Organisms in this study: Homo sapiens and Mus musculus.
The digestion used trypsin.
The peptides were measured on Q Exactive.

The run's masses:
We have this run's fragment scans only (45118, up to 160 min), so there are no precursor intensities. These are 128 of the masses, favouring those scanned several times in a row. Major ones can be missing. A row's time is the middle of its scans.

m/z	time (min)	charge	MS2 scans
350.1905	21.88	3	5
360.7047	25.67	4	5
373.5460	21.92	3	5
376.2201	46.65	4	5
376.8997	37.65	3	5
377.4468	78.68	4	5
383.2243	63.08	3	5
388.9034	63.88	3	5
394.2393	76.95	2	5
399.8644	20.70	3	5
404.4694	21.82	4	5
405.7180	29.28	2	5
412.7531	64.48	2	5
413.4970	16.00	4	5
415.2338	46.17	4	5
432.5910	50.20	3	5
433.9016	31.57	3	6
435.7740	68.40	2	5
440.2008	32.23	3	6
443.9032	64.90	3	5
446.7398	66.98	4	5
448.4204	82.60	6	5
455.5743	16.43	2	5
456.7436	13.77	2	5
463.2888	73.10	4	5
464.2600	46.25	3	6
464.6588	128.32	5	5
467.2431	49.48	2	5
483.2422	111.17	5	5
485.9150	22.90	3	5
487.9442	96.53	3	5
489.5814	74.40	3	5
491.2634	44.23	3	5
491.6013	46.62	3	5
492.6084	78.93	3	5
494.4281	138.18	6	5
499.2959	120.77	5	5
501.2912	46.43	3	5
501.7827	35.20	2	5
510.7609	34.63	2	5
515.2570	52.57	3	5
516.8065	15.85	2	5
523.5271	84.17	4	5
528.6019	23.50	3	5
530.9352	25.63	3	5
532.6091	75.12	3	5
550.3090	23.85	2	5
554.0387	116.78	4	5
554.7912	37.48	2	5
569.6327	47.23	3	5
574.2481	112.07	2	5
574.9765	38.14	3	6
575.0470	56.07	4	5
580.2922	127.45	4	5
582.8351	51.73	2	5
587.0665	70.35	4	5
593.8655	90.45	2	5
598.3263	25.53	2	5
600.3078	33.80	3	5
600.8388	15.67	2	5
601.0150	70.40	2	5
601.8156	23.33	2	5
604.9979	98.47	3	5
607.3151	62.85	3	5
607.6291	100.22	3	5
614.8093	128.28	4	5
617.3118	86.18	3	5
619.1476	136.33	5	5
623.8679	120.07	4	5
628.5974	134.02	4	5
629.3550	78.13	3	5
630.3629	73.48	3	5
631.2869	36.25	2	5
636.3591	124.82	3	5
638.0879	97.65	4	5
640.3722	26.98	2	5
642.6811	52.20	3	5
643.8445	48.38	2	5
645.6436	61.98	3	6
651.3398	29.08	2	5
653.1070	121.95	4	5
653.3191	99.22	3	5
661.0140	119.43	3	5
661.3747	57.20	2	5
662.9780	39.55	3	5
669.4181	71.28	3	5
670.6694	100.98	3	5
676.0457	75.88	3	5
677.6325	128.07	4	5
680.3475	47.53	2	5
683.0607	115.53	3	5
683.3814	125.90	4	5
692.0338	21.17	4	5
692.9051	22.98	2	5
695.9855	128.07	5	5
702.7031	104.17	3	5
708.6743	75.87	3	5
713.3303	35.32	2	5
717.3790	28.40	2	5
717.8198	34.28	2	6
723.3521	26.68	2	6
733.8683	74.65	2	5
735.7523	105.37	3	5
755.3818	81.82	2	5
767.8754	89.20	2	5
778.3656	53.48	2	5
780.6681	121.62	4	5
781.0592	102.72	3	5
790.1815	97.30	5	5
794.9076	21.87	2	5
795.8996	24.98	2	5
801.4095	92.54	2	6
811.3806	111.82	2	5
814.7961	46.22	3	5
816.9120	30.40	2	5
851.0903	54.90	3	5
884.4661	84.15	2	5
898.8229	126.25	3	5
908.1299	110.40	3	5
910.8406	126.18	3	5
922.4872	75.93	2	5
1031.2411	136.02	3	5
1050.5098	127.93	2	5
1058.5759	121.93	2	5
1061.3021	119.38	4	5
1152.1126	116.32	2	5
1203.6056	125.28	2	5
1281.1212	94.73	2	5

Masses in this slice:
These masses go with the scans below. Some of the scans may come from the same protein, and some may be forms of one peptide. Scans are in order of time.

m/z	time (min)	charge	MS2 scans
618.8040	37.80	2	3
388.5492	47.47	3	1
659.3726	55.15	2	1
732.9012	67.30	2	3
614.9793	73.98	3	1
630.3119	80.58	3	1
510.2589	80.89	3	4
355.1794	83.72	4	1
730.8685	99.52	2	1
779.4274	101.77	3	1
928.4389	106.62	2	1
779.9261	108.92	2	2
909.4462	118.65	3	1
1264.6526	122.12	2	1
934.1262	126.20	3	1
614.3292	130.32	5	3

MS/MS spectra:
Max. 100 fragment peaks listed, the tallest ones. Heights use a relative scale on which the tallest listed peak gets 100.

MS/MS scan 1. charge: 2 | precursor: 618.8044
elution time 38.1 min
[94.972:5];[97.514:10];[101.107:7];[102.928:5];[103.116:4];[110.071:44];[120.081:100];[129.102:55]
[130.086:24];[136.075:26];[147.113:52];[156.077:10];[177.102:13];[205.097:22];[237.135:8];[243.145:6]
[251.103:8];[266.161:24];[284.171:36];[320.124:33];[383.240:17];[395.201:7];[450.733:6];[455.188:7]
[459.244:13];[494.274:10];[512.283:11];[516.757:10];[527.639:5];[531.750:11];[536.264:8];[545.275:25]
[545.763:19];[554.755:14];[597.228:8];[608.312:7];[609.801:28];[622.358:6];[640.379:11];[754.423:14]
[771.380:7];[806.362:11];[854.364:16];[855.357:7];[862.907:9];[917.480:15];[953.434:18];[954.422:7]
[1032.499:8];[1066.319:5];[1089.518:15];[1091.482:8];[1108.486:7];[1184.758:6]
Identified fragments:
101.11  K immonium
110.07  H immonium
120.08  F immonium
129.10  y_1-18
130.09  y_1-17
136.08  Y immonium
147.11  y_1
177.10  a_2
205.10  b_2
237.14  internal-VH
243.15  internal-NK
266.16  y_2-18
284.17  y_2
320.12  b_3
383.24  y_3
450.73  y_7-17^2+
459.24  y_7^2+
494.27  y_4-18
512.28  y_4
516.76  y_8^2+
536.26  y_9-18^2+
545.28  y_9^2+
597.23  b_5
609.80  p-18^2+
622.36  y_5-18
640.38  y_5
754.42  y_6
854.36  b_7
917.48  y_7
953.43  b_8
1032.50  y_8
1089.52  y_9
Rank 1: FGDYNKEVHK 0.99
From: Ezrin (EZR, P15311)

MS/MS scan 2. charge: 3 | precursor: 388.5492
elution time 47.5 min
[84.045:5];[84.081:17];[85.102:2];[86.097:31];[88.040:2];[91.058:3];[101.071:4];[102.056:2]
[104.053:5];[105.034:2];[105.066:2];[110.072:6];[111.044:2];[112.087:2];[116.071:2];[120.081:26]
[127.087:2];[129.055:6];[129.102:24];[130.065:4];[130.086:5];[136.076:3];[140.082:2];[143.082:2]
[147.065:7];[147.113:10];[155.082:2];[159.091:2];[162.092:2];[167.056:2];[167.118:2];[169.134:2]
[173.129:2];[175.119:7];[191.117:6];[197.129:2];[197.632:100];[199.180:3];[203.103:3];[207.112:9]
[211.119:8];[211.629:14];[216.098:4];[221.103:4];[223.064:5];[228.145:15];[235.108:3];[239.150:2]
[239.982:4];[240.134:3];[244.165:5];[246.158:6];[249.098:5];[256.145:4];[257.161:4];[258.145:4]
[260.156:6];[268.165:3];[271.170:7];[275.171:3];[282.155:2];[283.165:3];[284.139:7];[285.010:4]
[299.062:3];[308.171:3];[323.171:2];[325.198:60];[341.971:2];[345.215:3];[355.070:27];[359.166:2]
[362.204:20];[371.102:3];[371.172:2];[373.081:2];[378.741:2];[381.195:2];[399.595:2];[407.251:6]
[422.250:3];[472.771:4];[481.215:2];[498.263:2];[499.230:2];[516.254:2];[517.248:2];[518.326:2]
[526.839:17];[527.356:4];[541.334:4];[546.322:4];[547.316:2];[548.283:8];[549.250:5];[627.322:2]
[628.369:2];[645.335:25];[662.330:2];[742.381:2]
Identified fragments:
84.05  Q-17 immonium
84.08  K-17 immonium
101.07  Q immonium
112.09  R-17 immonium
129.10  y_1-18
130.09  y_1-17
147.11  y_1
159.09  W immonium
211.12  b_2-17
211.63  b_4^2+
228.15  b_2
257.16  y_2-18
258.15  y_2-17
260.16  b_5^2+
275.17  y_2
308.17  b_3-17
323.17  y_5^2+
325.20  b_3
362.20  y_3
371.17  internal-PWS
422.25  b_4
499.23  internal-PWSQ
548.28  y_4
627.32  y_5-18
645.34  y_5
662.33  internal-PPPPWS
742.38  y_6
Rank 1: ARPPPPWSQK 0.99
From: Protein SCO1 homolog, mitochondrial (SCO1, O75880)

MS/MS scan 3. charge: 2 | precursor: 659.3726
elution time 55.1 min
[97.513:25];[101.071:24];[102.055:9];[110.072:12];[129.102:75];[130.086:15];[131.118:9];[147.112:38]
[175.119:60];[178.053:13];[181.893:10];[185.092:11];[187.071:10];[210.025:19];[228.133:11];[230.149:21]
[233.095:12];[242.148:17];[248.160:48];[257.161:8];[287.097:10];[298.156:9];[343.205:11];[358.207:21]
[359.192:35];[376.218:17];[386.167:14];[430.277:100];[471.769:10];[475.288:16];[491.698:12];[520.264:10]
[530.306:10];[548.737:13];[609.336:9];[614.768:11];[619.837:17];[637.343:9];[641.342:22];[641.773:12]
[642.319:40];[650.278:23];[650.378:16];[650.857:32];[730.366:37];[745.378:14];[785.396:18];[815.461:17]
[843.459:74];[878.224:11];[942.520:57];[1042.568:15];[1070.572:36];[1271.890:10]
Identified fragments:
101.07  Q immonium
102.06  E immonium
129.10  y_1-18
130.09  y_1-17
147.11  y_1
228.13  internal-VQ
230.15  y_2-18
248.16  y_2
358.21  y_3-18
359.19  y_3-17
376.22  y_3
471.77  b_8^2+
475.29  y_4
650.38  p-18^2+
650.86  p-17^2+
730.37  b_6
815.46  a_7
843.46  b_7
942.52  b_8
1042.57  y_9-18
1070.57  b_9
Rank 1: TRTEELIVQTK 0.99
From: Neurolysin, mitochondrial (NLN, Q9BYT8)

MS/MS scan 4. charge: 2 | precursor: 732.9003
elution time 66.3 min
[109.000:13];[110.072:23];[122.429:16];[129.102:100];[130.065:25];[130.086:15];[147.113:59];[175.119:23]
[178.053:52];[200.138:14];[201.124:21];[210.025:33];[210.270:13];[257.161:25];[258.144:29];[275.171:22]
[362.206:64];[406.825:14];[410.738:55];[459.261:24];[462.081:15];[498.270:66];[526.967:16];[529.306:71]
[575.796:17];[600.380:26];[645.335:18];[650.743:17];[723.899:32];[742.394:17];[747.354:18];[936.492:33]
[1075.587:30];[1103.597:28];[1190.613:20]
Relative to scan 2, the neutral mass is about 301.16 Da heavier. Recurring here: that scan's y_1, y_2, y_3, y_5 and y_6. Shifted by that mass, divided by the ion's charge: scan 2's b_2 to 529.31 (b_5 here), b_5^2+ to 410.74 (b_8^2+ here).
Identified fragments:
129.10  y_1-18
130.09  y_1-17
147.11  y_1
201.12  b_2
257.16  y_2-18
258.14  y_2-17
275.17  y_2
362.21  y_3
410.74  b_8^2+
459.26  b_9^2+
529.31  b_5
645.34  y_5
723.90  p-18^2+
742.39  y_6
936.49  y_8
1075.59  y_9-17
1103.60  b_10
1190.61  b_11
Rank 1: LSTARPPPPWSQK 0.99
From: Protein SCO1 homolog, mitochondrial (SCO1, O75880)

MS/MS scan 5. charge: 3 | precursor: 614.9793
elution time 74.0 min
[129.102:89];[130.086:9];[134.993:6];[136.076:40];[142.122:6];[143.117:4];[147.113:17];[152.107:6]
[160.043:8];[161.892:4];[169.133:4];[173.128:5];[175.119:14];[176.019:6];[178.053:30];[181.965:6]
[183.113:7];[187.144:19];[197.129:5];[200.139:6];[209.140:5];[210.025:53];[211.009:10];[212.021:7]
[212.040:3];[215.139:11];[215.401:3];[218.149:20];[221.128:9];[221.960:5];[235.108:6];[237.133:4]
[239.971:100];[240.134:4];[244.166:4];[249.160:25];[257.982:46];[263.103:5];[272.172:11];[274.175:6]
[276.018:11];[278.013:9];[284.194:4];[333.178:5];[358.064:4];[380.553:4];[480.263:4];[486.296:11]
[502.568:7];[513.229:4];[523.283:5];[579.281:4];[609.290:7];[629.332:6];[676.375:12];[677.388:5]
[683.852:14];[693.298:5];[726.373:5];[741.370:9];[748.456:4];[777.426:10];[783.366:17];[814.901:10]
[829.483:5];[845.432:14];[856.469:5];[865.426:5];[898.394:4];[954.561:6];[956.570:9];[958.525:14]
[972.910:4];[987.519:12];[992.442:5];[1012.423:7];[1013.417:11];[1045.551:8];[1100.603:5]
Identified fragments:
129.10  y_1-18
130.09  y_1-17
147.11  y_1
187.14  a_2
197.13  b_2-18
200.14  y_2-18
215.14  b_2
218.15  y_2
333.18  y_3
523.28  y_10^2+
683.85  y_13^2+
741.37  y_14^2+
814.90  y_15^2+
865.43  y_16^2+
958.53  y_9
1045.55  y_10
Rank 1: LTFDSSFSPNTGKKN[Deamidated]AK 0.95
From: Non-selective voltage-gated ion channel VDAC1 (VDAC1, P21796)

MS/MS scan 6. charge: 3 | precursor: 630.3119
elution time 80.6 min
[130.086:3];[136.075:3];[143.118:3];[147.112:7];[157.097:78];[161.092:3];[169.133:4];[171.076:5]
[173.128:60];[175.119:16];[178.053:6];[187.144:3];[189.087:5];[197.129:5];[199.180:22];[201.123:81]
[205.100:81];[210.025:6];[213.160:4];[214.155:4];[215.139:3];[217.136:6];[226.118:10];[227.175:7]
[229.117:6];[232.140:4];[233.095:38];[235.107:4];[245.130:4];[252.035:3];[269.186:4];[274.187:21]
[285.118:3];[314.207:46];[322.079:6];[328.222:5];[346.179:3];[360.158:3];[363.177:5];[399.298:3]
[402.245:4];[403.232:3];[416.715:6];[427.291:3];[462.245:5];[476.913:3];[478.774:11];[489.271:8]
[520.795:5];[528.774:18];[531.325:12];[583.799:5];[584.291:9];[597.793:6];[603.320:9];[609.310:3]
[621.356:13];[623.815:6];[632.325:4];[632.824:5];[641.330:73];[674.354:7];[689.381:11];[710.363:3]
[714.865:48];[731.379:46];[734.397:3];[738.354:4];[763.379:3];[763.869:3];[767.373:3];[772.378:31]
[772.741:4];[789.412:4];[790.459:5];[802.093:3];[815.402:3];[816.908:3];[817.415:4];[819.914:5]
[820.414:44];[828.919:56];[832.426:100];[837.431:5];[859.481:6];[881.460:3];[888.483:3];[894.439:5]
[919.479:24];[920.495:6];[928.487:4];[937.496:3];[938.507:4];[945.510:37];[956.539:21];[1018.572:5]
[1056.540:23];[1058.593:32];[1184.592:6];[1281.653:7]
Identified fragments:
175.12  y_1
205.10  a_2
233.10  b_2
274.19  y_2
346.18  b_3
360.16  internal-MLD
363.18  internal-PQH
403.23  y_3
462.25  internal-PQHV
528.77  y_9^2+
531.33  y_4
583.80  y_10-18^2+
584.29  y_10-17^2+
632.33  y_11-18^2+
632.82  y_11-18^2+ iso1
641.33  y_11^2+
714.87  y_12^2+
763.38  y_13-18^2+
763.87  y_13-17^2+
772.38  y_13^2+
819.91  y_14-18^2+
820.41  y_7
828.92  y_14^2+
894.44  y_15^2+
919.48  y_8
1056.54  y_9
1184.59  y_10
1281.65  y_11
Rank 1: TMLDFPQHVSSDKEVR 0.99
From: Neurolysin, mitochondrial (NLN, Q9BYT8)
Another precursor seems to contribute: TVLITGANSGLGR (2+), giving b_2 201.12, y_2 232.14, b_3 314.21, y_4 402.25, b_4 427.29, y_6 603.32, y_7 674.35, y_8 731.38, y_9 832.43, y_10 945.51, y_11 1058.59

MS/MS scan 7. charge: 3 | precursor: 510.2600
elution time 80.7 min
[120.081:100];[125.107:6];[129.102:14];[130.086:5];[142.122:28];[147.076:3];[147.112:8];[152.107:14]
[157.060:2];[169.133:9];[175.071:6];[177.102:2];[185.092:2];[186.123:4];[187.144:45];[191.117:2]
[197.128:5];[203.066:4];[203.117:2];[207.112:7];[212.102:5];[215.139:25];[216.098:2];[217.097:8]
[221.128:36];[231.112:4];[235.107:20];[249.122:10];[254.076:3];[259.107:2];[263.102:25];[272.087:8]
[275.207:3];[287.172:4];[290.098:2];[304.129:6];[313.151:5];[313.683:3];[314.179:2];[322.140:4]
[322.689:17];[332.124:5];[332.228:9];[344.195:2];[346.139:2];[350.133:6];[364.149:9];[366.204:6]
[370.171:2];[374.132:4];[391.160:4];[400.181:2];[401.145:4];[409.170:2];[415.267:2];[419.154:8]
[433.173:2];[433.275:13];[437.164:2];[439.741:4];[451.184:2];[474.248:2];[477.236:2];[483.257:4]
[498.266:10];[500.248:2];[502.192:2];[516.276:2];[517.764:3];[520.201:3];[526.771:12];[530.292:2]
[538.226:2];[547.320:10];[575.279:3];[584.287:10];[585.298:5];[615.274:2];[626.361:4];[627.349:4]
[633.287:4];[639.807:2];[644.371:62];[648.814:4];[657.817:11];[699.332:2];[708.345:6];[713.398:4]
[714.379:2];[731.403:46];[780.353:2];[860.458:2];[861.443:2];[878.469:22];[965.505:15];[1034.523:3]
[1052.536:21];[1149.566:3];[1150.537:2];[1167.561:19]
Against scan 5, the neutral mass is about 314.16 Da lighter. Recurring here: that scan's b_2 and y_1. Shifted by that mass, divided by the ion's charge: that scan's y_9 to 644.37 (y_6 here), y_10 to 731.40 (y_7 here), y_10^2+ to 366.20 (y_7^2+ here), y_13^2+ to 526.77 (y_10^2+ here), y_14^2+ to 584.29 (y_11^2+ here).
Identified fragments:
120.08  F immonium
129.10  y_1-18
130.09  y_1-17
147.08  internal-SS-28
147.11  y_1
157.06  internal-SS-18
175.07  internal-SS
185.09  internal-SP
186.12  internal-GK
187.14  a_2
197.13  b_2-18
203.07  internal-DS
207.11  internal-SF-28
212.10  internal-PN
215.14  b_2
216.10  internal-NT
217.10  internal-SF-18
221.13  internal-TF-28
231.11  internal-TF-18
235.11  internal-SF
249.12  internal-TF
263.10  internal-FD
272.09  internal-DSS-18
275.21  y_2
287.17  internal-TGK
290.10  internal-DSS
304.13  internal-SSF-18
313.15  internal-PNT
313.68  y_6-18^2+
314.18  y_6-17^2+
322.14  internal-SSF
322.69  y_6^2+
332.12  internal-FDS-18
332.23  y_3
344.20  b_3-18
346.14  internal-TFD-18
350.13  internal-FDS
364.15  internal-TFD
366.20  y_7^2+
370.17  internal-PNTG
400.18  internal-SPNT
409.17  internal-SSFS
415.27  y_4-18
433.28  y_4
437.16  internal-FDSS
439.74  y_8^2+
451.18  internal-TFDS
474.25  y_9-18^2+
477.24  b_4
483.26  y_9^2+
498.27  internal-PNTGK
517.76  y_10-18^2+
526.77  y_10^2+
530.29  y_5-17
547.32  y_5
575.28  y_11-18^2+
584.29  y_11^2+
626.36  y_6-18
627.35  y_6-17
633.29  b_6-18
644.37  y_6
648.81  y_12-18^2+
657.82  y_12^2+
699.33  y_13-18^2+
708.35  y_13^2+
713.40  y_7-18
714.38  y_7-17
731.40  y_7
780.35  b_7-18
860.46  y_8-18
861.44  y_8-17
878.47  y_8
965.51  y_9
1034.52  y_10-18
1052.54  y_10
1150.54  y_11-17
1167.56  y_11
Rank 1: LTFDSSFSPNTGKK 0.99
From: Non-selective voltage-gated ion channel VDAC1 (VDAC1, P21796)

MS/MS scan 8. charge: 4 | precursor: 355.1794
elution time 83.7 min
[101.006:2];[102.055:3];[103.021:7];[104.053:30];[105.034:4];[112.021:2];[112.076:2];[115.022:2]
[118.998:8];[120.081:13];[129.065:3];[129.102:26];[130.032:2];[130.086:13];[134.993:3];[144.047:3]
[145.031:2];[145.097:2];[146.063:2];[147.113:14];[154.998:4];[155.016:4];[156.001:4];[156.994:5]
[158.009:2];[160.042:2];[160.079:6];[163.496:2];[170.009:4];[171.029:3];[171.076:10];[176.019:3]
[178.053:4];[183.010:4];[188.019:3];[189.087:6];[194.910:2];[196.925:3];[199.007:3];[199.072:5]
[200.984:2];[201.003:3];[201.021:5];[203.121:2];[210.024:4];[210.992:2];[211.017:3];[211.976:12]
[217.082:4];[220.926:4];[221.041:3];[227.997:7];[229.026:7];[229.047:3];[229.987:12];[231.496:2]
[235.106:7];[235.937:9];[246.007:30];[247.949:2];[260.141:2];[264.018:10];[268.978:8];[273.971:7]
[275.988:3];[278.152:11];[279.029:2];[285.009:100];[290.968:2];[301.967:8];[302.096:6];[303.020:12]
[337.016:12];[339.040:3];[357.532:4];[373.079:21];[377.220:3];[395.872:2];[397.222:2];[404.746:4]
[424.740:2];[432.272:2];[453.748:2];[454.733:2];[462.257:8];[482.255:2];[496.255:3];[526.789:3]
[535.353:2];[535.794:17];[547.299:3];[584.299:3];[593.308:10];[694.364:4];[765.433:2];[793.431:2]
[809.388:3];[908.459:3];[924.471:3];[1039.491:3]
Identified fragments:
104.05  M immonium
120.08  F immonium
129.10  y_1-18
130.09  y_1-17
147.11  y_1
260.14  y_2-18
278.15  y_2
357.53  y_8^3+
377.22  y_3
395.87  y_9^3+
404.75  y_6^2+
432.27  internal-RFK
453.75  y_7-17^2+
462.26  y_7^2+
526.79  y_8-18^2+
535.79  y_8^2+
547.30  internal-DRFK
584.30  y_9-18^2+
593.31  y_9^2+
Rank 1: MTDFDRFKVMK 0.99
From: Large ribosomal subunit protein eL14 (RPL14, P50914)

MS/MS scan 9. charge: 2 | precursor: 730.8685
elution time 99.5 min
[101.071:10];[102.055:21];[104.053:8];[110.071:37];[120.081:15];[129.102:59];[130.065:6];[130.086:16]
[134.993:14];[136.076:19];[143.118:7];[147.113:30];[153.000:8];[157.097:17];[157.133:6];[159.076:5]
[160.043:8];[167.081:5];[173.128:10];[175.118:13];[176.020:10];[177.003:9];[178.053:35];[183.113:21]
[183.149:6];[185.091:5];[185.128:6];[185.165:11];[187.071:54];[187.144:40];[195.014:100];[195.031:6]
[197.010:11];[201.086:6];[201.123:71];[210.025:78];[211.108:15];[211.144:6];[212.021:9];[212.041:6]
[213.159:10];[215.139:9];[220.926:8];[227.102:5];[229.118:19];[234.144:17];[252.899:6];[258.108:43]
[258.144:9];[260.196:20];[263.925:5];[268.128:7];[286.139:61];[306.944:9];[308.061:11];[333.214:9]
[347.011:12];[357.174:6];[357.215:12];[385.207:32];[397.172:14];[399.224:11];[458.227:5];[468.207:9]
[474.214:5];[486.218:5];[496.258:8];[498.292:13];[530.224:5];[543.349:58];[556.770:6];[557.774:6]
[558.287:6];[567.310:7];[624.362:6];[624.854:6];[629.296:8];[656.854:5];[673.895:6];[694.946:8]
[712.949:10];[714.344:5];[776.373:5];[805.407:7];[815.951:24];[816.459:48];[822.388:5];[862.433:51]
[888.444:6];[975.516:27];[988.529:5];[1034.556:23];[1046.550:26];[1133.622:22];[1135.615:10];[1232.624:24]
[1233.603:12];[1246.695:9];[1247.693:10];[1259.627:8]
Identified fragments:
102.06  a_1
129.10  y_1-18
130.09  y_1-17
147.11  y_1
201.12  a_2
211.11  b_2-18
229.12  b_2
234.14  y_2
258.11  internal-GEA
258.14  a_3
268.13  b_3-18
286.14  b_3
333.21  y_3
357.17  internal-VGEA
397.17  b_4-18
458.23  a_5
468.21  b_5-18
486.22  b_5
543.35  y_5
862.43  y_8
975.52  y_9
1046.55  y_10
1232.62  y_12
Rank 1: EVGEAICTDPLVSK 0.99
From: Succinate-semialdehyde dehydrogenase, mitochondrial (ALDH5A1, P51649)

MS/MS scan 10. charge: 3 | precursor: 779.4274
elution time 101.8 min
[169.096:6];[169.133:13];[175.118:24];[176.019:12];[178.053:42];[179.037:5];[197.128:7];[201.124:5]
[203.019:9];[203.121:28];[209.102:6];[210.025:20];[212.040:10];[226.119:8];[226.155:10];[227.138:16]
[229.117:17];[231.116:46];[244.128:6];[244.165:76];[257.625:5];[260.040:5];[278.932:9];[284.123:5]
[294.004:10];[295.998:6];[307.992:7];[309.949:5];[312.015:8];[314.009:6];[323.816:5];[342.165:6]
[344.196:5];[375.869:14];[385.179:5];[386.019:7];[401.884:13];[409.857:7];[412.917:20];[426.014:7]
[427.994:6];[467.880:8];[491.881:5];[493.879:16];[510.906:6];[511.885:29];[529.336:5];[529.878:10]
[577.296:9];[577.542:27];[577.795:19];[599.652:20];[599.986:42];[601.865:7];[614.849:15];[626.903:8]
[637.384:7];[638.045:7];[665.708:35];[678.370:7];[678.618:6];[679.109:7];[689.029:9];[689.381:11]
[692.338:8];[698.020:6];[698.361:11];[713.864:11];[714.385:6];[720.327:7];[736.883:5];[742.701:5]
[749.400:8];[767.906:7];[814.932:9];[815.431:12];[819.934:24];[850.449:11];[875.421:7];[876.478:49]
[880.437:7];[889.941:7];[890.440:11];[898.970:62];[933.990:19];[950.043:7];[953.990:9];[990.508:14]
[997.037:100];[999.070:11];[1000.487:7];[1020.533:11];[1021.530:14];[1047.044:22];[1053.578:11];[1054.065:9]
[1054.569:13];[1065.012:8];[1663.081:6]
Identified fragments:
175.12  y_1
203.12  a_2
226.12  internal-PAG
231.12  b_2
344.20  b_3
614.85  y_11^2+
637.38  b_6
736.88  y_13^2+
814.93  y_15^2+
815.43  y_15^2+ iso1
850.45  y_16^2+
898.97  y_17^2+
997.04  y_19^2+
1053.58  y_20^2+
Rank 1: VMIPVPAGVEDGQTVRMPVGKR 0.90
From: DnaJ homolog subfamily A member 3, mitochondrial (DNAJA3, Q96EY1)

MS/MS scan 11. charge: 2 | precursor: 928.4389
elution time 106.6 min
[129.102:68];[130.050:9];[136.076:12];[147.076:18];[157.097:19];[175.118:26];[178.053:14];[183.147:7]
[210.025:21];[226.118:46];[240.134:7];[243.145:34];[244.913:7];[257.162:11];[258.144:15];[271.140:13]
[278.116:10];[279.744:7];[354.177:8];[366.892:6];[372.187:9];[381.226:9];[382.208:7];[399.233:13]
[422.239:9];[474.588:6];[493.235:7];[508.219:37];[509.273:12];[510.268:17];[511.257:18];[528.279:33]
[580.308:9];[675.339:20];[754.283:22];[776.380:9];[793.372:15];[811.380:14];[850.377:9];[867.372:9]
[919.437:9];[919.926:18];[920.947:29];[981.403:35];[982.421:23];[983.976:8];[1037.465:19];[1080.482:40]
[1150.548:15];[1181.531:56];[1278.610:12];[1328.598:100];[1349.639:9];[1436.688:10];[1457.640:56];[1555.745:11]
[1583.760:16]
Identified fragments:
129.10  a_2
157.10  b_2
175.12  y_1
240.13  internal-KE-18
243.15  a_3
258.14  internal-KE
271.14  b_3
354.18  internal-NKE-18
372.19  internal-NKE
381.23  b_4-18
382.21  b_4-17
399.23  b_4
508.22  y_4
510.27  b_5-18
511.26  b_5-17
528.28  b_5
675.34  b_6
754.28  y_6
776.38  b_7
793.37  y_13^2+
850.38  y_14^2+
867.37  y_7
919.44  p-18^2+
919.93  p-17^2+
981.40  y_8
1080.48  y_9
1181.53  y_10
1328.60  y_11
1457.64  y_12
Rank 1: GVNKEFTVNIMDTCER 0.99
From: DnaJ homolog subfamily A member 3, mitochondrial (DNAJA3, Q96EY1)

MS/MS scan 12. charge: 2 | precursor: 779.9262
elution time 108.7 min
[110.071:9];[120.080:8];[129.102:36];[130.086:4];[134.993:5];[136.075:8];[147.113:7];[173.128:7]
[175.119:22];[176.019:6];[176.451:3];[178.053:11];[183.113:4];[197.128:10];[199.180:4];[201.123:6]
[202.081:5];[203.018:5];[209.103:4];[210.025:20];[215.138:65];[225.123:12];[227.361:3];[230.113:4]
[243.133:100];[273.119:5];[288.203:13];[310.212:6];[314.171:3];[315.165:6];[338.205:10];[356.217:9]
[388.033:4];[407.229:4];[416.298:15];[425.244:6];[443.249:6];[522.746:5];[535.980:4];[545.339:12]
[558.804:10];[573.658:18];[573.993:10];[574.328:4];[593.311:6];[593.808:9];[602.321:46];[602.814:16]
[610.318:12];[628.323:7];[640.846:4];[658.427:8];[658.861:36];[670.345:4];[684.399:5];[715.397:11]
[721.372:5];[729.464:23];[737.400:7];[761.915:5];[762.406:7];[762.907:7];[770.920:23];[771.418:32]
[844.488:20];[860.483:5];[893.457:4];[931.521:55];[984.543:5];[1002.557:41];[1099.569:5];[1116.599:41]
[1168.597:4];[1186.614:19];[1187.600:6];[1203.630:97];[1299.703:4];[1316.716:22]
Identified fragments:
173.13  internal-IS-28
175.12  y_1
183.11  internal-IS-18
201.12  internal-IS
202.08  internal-SN
215.14  a_2
225.12  b_2-18
243.13  b_2
273.12  internal-SNA
288.20  y_2
314.17  internal-ALE
315.17  internal-ISN
338.21  b_3-18
356.22  b_3
416.30  y_3
425.24  b_4-18
443.25  b_4
545.34  y_4
558.80  y_10^2+
593.31  y_11-18^2+
593.81  y_11-17^2+
602.32  y_11^2+
610.32  b_6-18
628.32  b_6
658.43  y_5
658.86  y_12^2+
715.40  y_13^2+
729.46  y_6
770.92  p-18^2+
771.42  p-17^2+
844.49  y_7
931.52  y_8
984.54  y_9-18
1002.56  y_9
1099.57  y_10-17
1116.60  y_10
1186.61  y_11-17
1203.63  y_11
1316.72  y_12
Rank 1: ELISNASDALEKLR 0.99
From: Heat shock protein 75 kDa, mitochondrial (TRAP1, Q12931)

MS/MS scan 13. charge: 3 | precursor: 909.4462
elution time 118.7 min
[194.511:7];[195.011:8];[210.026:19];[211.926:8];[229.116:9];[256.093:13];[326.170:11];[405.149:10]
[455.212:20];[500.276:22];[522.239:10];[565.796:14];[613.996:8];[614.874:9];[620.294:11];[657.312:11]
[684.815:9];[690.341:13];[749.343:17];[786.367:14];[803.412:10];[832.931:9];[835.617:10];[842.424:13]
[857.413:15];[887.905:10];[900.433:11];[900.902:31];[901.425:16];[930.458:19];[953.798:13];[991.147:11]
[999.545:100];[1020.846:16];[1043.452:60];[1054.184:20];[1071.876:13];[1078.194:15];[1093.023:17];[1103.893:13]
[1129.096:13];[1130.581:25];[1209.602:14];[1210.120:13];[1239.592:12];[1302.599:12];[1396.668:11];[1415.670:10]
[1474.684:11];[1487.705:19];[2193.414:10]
Identified fragments:
229.12  internal-VE
326.17  internal-PVE
455.21  internal-PVEE
500.28  y_8^2+
522.24  b_8^2+
565.80  y_9^2+
620.29  b_10^2+
657.31  b_5
684.82  b_11^2+
690.34  y_5
749.34  b_12^2+
786.37  b_6
803.41  y_6
842.42  y_14^2+
999.55  y_8
1043.45  b_8
1130.58  y_9
1239.59  b_10
Rank 1: VWAHYEEQPVEEVMPVLEEKER 0.90
From: Staphylococcal nuclease domain-containing protein 1 (SND1, Q7KZF4)

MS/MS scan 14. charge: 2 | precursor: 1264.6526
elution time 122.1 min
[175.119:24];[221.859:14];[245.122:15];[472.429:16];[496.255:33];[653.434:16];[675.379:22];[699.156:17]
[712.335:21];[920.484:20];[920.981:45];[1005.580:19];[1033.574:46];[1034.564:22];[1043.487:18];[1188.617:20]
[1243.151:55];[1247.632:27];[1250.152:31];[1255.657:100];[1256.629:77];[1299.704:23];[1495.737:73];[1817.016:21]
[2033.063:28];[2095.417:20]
Identified fragments:
175.12  y_1
245.12  y_2-17
496.26  y_4
675.38  b_5
712.34  y_6
920.48  b_8
1005.58  a_9
1033.57  b_9
1255.66  p-18^2+
1495.74  y_14
1817.02  b_17
2033.06  b_19
Rank 1: LLRYESSALPSGQLTSLSEYASR 0.90
From: Heat shock protein 75 kDa, mitochondrial (TRAP1, Q12931)

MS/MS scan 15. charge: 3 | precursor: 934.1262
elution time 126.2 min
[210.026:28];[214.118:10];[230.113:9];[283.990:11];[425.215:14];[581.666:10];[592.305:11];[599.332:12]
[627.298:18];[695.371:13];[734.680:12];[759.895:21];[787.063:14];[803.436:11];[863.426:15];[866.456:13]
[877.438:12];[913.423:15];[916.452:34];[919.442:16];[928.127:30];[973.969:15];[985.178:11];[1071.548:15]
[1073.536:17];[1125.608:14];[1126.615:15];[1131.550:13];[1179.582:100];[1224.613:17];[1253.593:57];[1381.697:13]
Identified fragments:
214.12  b_3
230.11  internal-TQ
425.22  b_5-18
695.37  y_11^2+
759.90  y_12^2+
916.45  y_15^2+
928.13  p-18^3+
973.97  y_16^2+
1073.54  y_18^2+
1179.58  y_20^2+
Rank 1: AAATQPDAKDTPDEPWAFPAREFLR 0.90
From: Staphylococcal nuclease domain-containing protein 1 (SND1, Q7KZF4)

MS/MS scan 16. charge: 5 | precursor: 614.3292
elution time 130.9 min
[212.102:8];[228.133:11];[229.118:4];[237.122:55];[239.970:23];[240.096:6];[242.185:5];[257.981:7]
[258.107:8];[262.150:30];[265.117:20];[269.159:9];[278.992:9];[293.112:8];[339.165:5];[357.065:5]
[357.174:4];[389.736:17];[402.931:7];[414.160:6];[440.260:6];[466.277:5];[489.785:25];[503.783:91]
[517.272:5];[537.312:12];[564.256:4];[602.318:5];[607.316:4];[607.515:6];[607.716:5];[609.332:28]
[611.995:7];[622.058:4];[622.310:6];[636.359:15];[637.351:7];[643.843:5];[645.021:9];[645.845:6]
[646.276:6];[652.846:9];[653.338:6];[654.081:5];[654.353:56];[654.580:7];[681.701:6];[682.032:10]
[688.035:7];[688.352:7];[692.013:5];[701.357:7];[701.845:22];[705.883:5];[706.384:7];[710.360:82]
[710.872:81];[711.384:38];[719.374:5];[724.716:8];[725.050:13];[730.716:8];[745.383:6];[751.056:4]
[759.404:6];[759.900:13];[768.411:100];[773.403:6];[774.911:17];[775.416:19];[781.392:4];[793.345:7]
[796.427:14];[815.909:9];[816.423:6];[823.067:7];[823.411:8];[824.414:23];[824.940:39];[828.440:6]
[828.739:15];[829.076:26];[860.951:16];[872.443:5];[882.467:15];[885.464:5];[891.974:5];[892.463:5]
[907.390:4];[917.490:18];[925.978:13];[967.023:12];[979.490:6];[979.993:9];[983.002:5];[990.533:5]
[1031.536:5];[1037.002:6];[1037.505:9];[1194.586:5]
Identified fragments:
228.13  b_2
637.35  y_10^2+
653.34  y_16^3+
705.88  y_11^2+
706.38  y_11^2+ iso1
828.44  b_16^2+
828.74  y_22^3+
829.08  y_22^3+ iso1
882.47  y_7-17
885.46  y_14^2+
979.49  y_16^2+
979.99  y_16^2+ iso1
1037.00  y_17^2+
1037.51  y_17^2+ iso1
Rank 1: NLILKPGGSLDGMDMLHNFLKREPNQK as its M+2 isotope 0.50
From: Neurolysin, mitochondrial (NLN, Q9BYT8), if the peptide is right

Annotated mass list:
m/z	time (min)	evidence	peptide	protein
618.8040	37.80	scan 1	FGDYNKEVHK	EZR
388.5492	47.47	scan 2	ARPPPPWSQK	SCO1
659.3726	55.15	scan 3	TRTEELIVQTK	NLN
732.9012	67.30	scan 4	LSTARPPPPWSQK	SCO1
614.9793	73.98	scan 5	LTFDSSFSPNTGKKN[Deamidated]AK	VDAC1
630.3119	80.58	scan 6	TMLDFPQHVSSDKEVR	NLN
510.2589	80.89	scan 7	LTFDSSFSPNTGKK	VDAC1
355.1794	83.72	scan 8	MTDFDRFKVMK	RPL14
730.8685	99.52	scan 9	EVGEAICTDPLVSK	ALDH5A1
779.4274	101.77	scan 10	VMIPVPAGVEDGQTVRMPVGKR	DNAJA3
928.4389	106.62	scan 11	GVNKEFTVNIMDTCER	DNAJA3
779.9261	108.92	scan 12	ELISNASDALEKLR	TRAP1
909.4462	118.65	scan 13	VWAHYEEQPVEEVMPVLEEKER	SND1
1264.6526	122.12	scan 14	LLRYESSALPSGQLTSLSEYASR	TRAP1
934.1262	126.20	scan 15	AAATQPDAKDTPDEPWAFPAREFLR	SND1
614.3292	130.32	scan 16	NLILKPGGSLDGMDMLHNFLKREPNQK as its M+2 isotope (only a guess)	NLN, if the peptide is right

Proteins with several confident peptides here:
- Scans 2 and 4: 2 peptides of Protein SCO1 homolog, mitochondrial (SCO1, O75880). These scans cover residues 67-79 of its 301 residues.
- Scans 3 and 6: 2 peptides of Neurolysin, mitochondrial (NLN, Q9BYT8). These scans cover residues 59-69 and 104-119 of its 704 residues. Scan 16 may belong here too.
- Scans 5 and 7: 2 peptides of Non-selective voltage-gated ion channel VDAC1 (VDAC1, P21796). These scans cover residues 97-113 of its 283 residues.
- Scans 10 and 11: 2 peptides of DnaJ homolog subfamily A member 3, mitochondrial (DNAJA3, Q96EY1). These scans cover residues 223-238 and 304-325 of its 480 residues.
- Scans 12 and 14: 2 peptides of Heat shock protein 75 kDa, mitochondrial (TRAP1, Q12931). These scans cover residues 115-128 and 467-489 of its 704 residues.
- Scans 13 and 15: 2 peptides of Staphylococcal nuclease domain-containing protein 1 (SND1, Q7KZF4). These scans cover residues 63-87 and 657-678 of its 910 residues.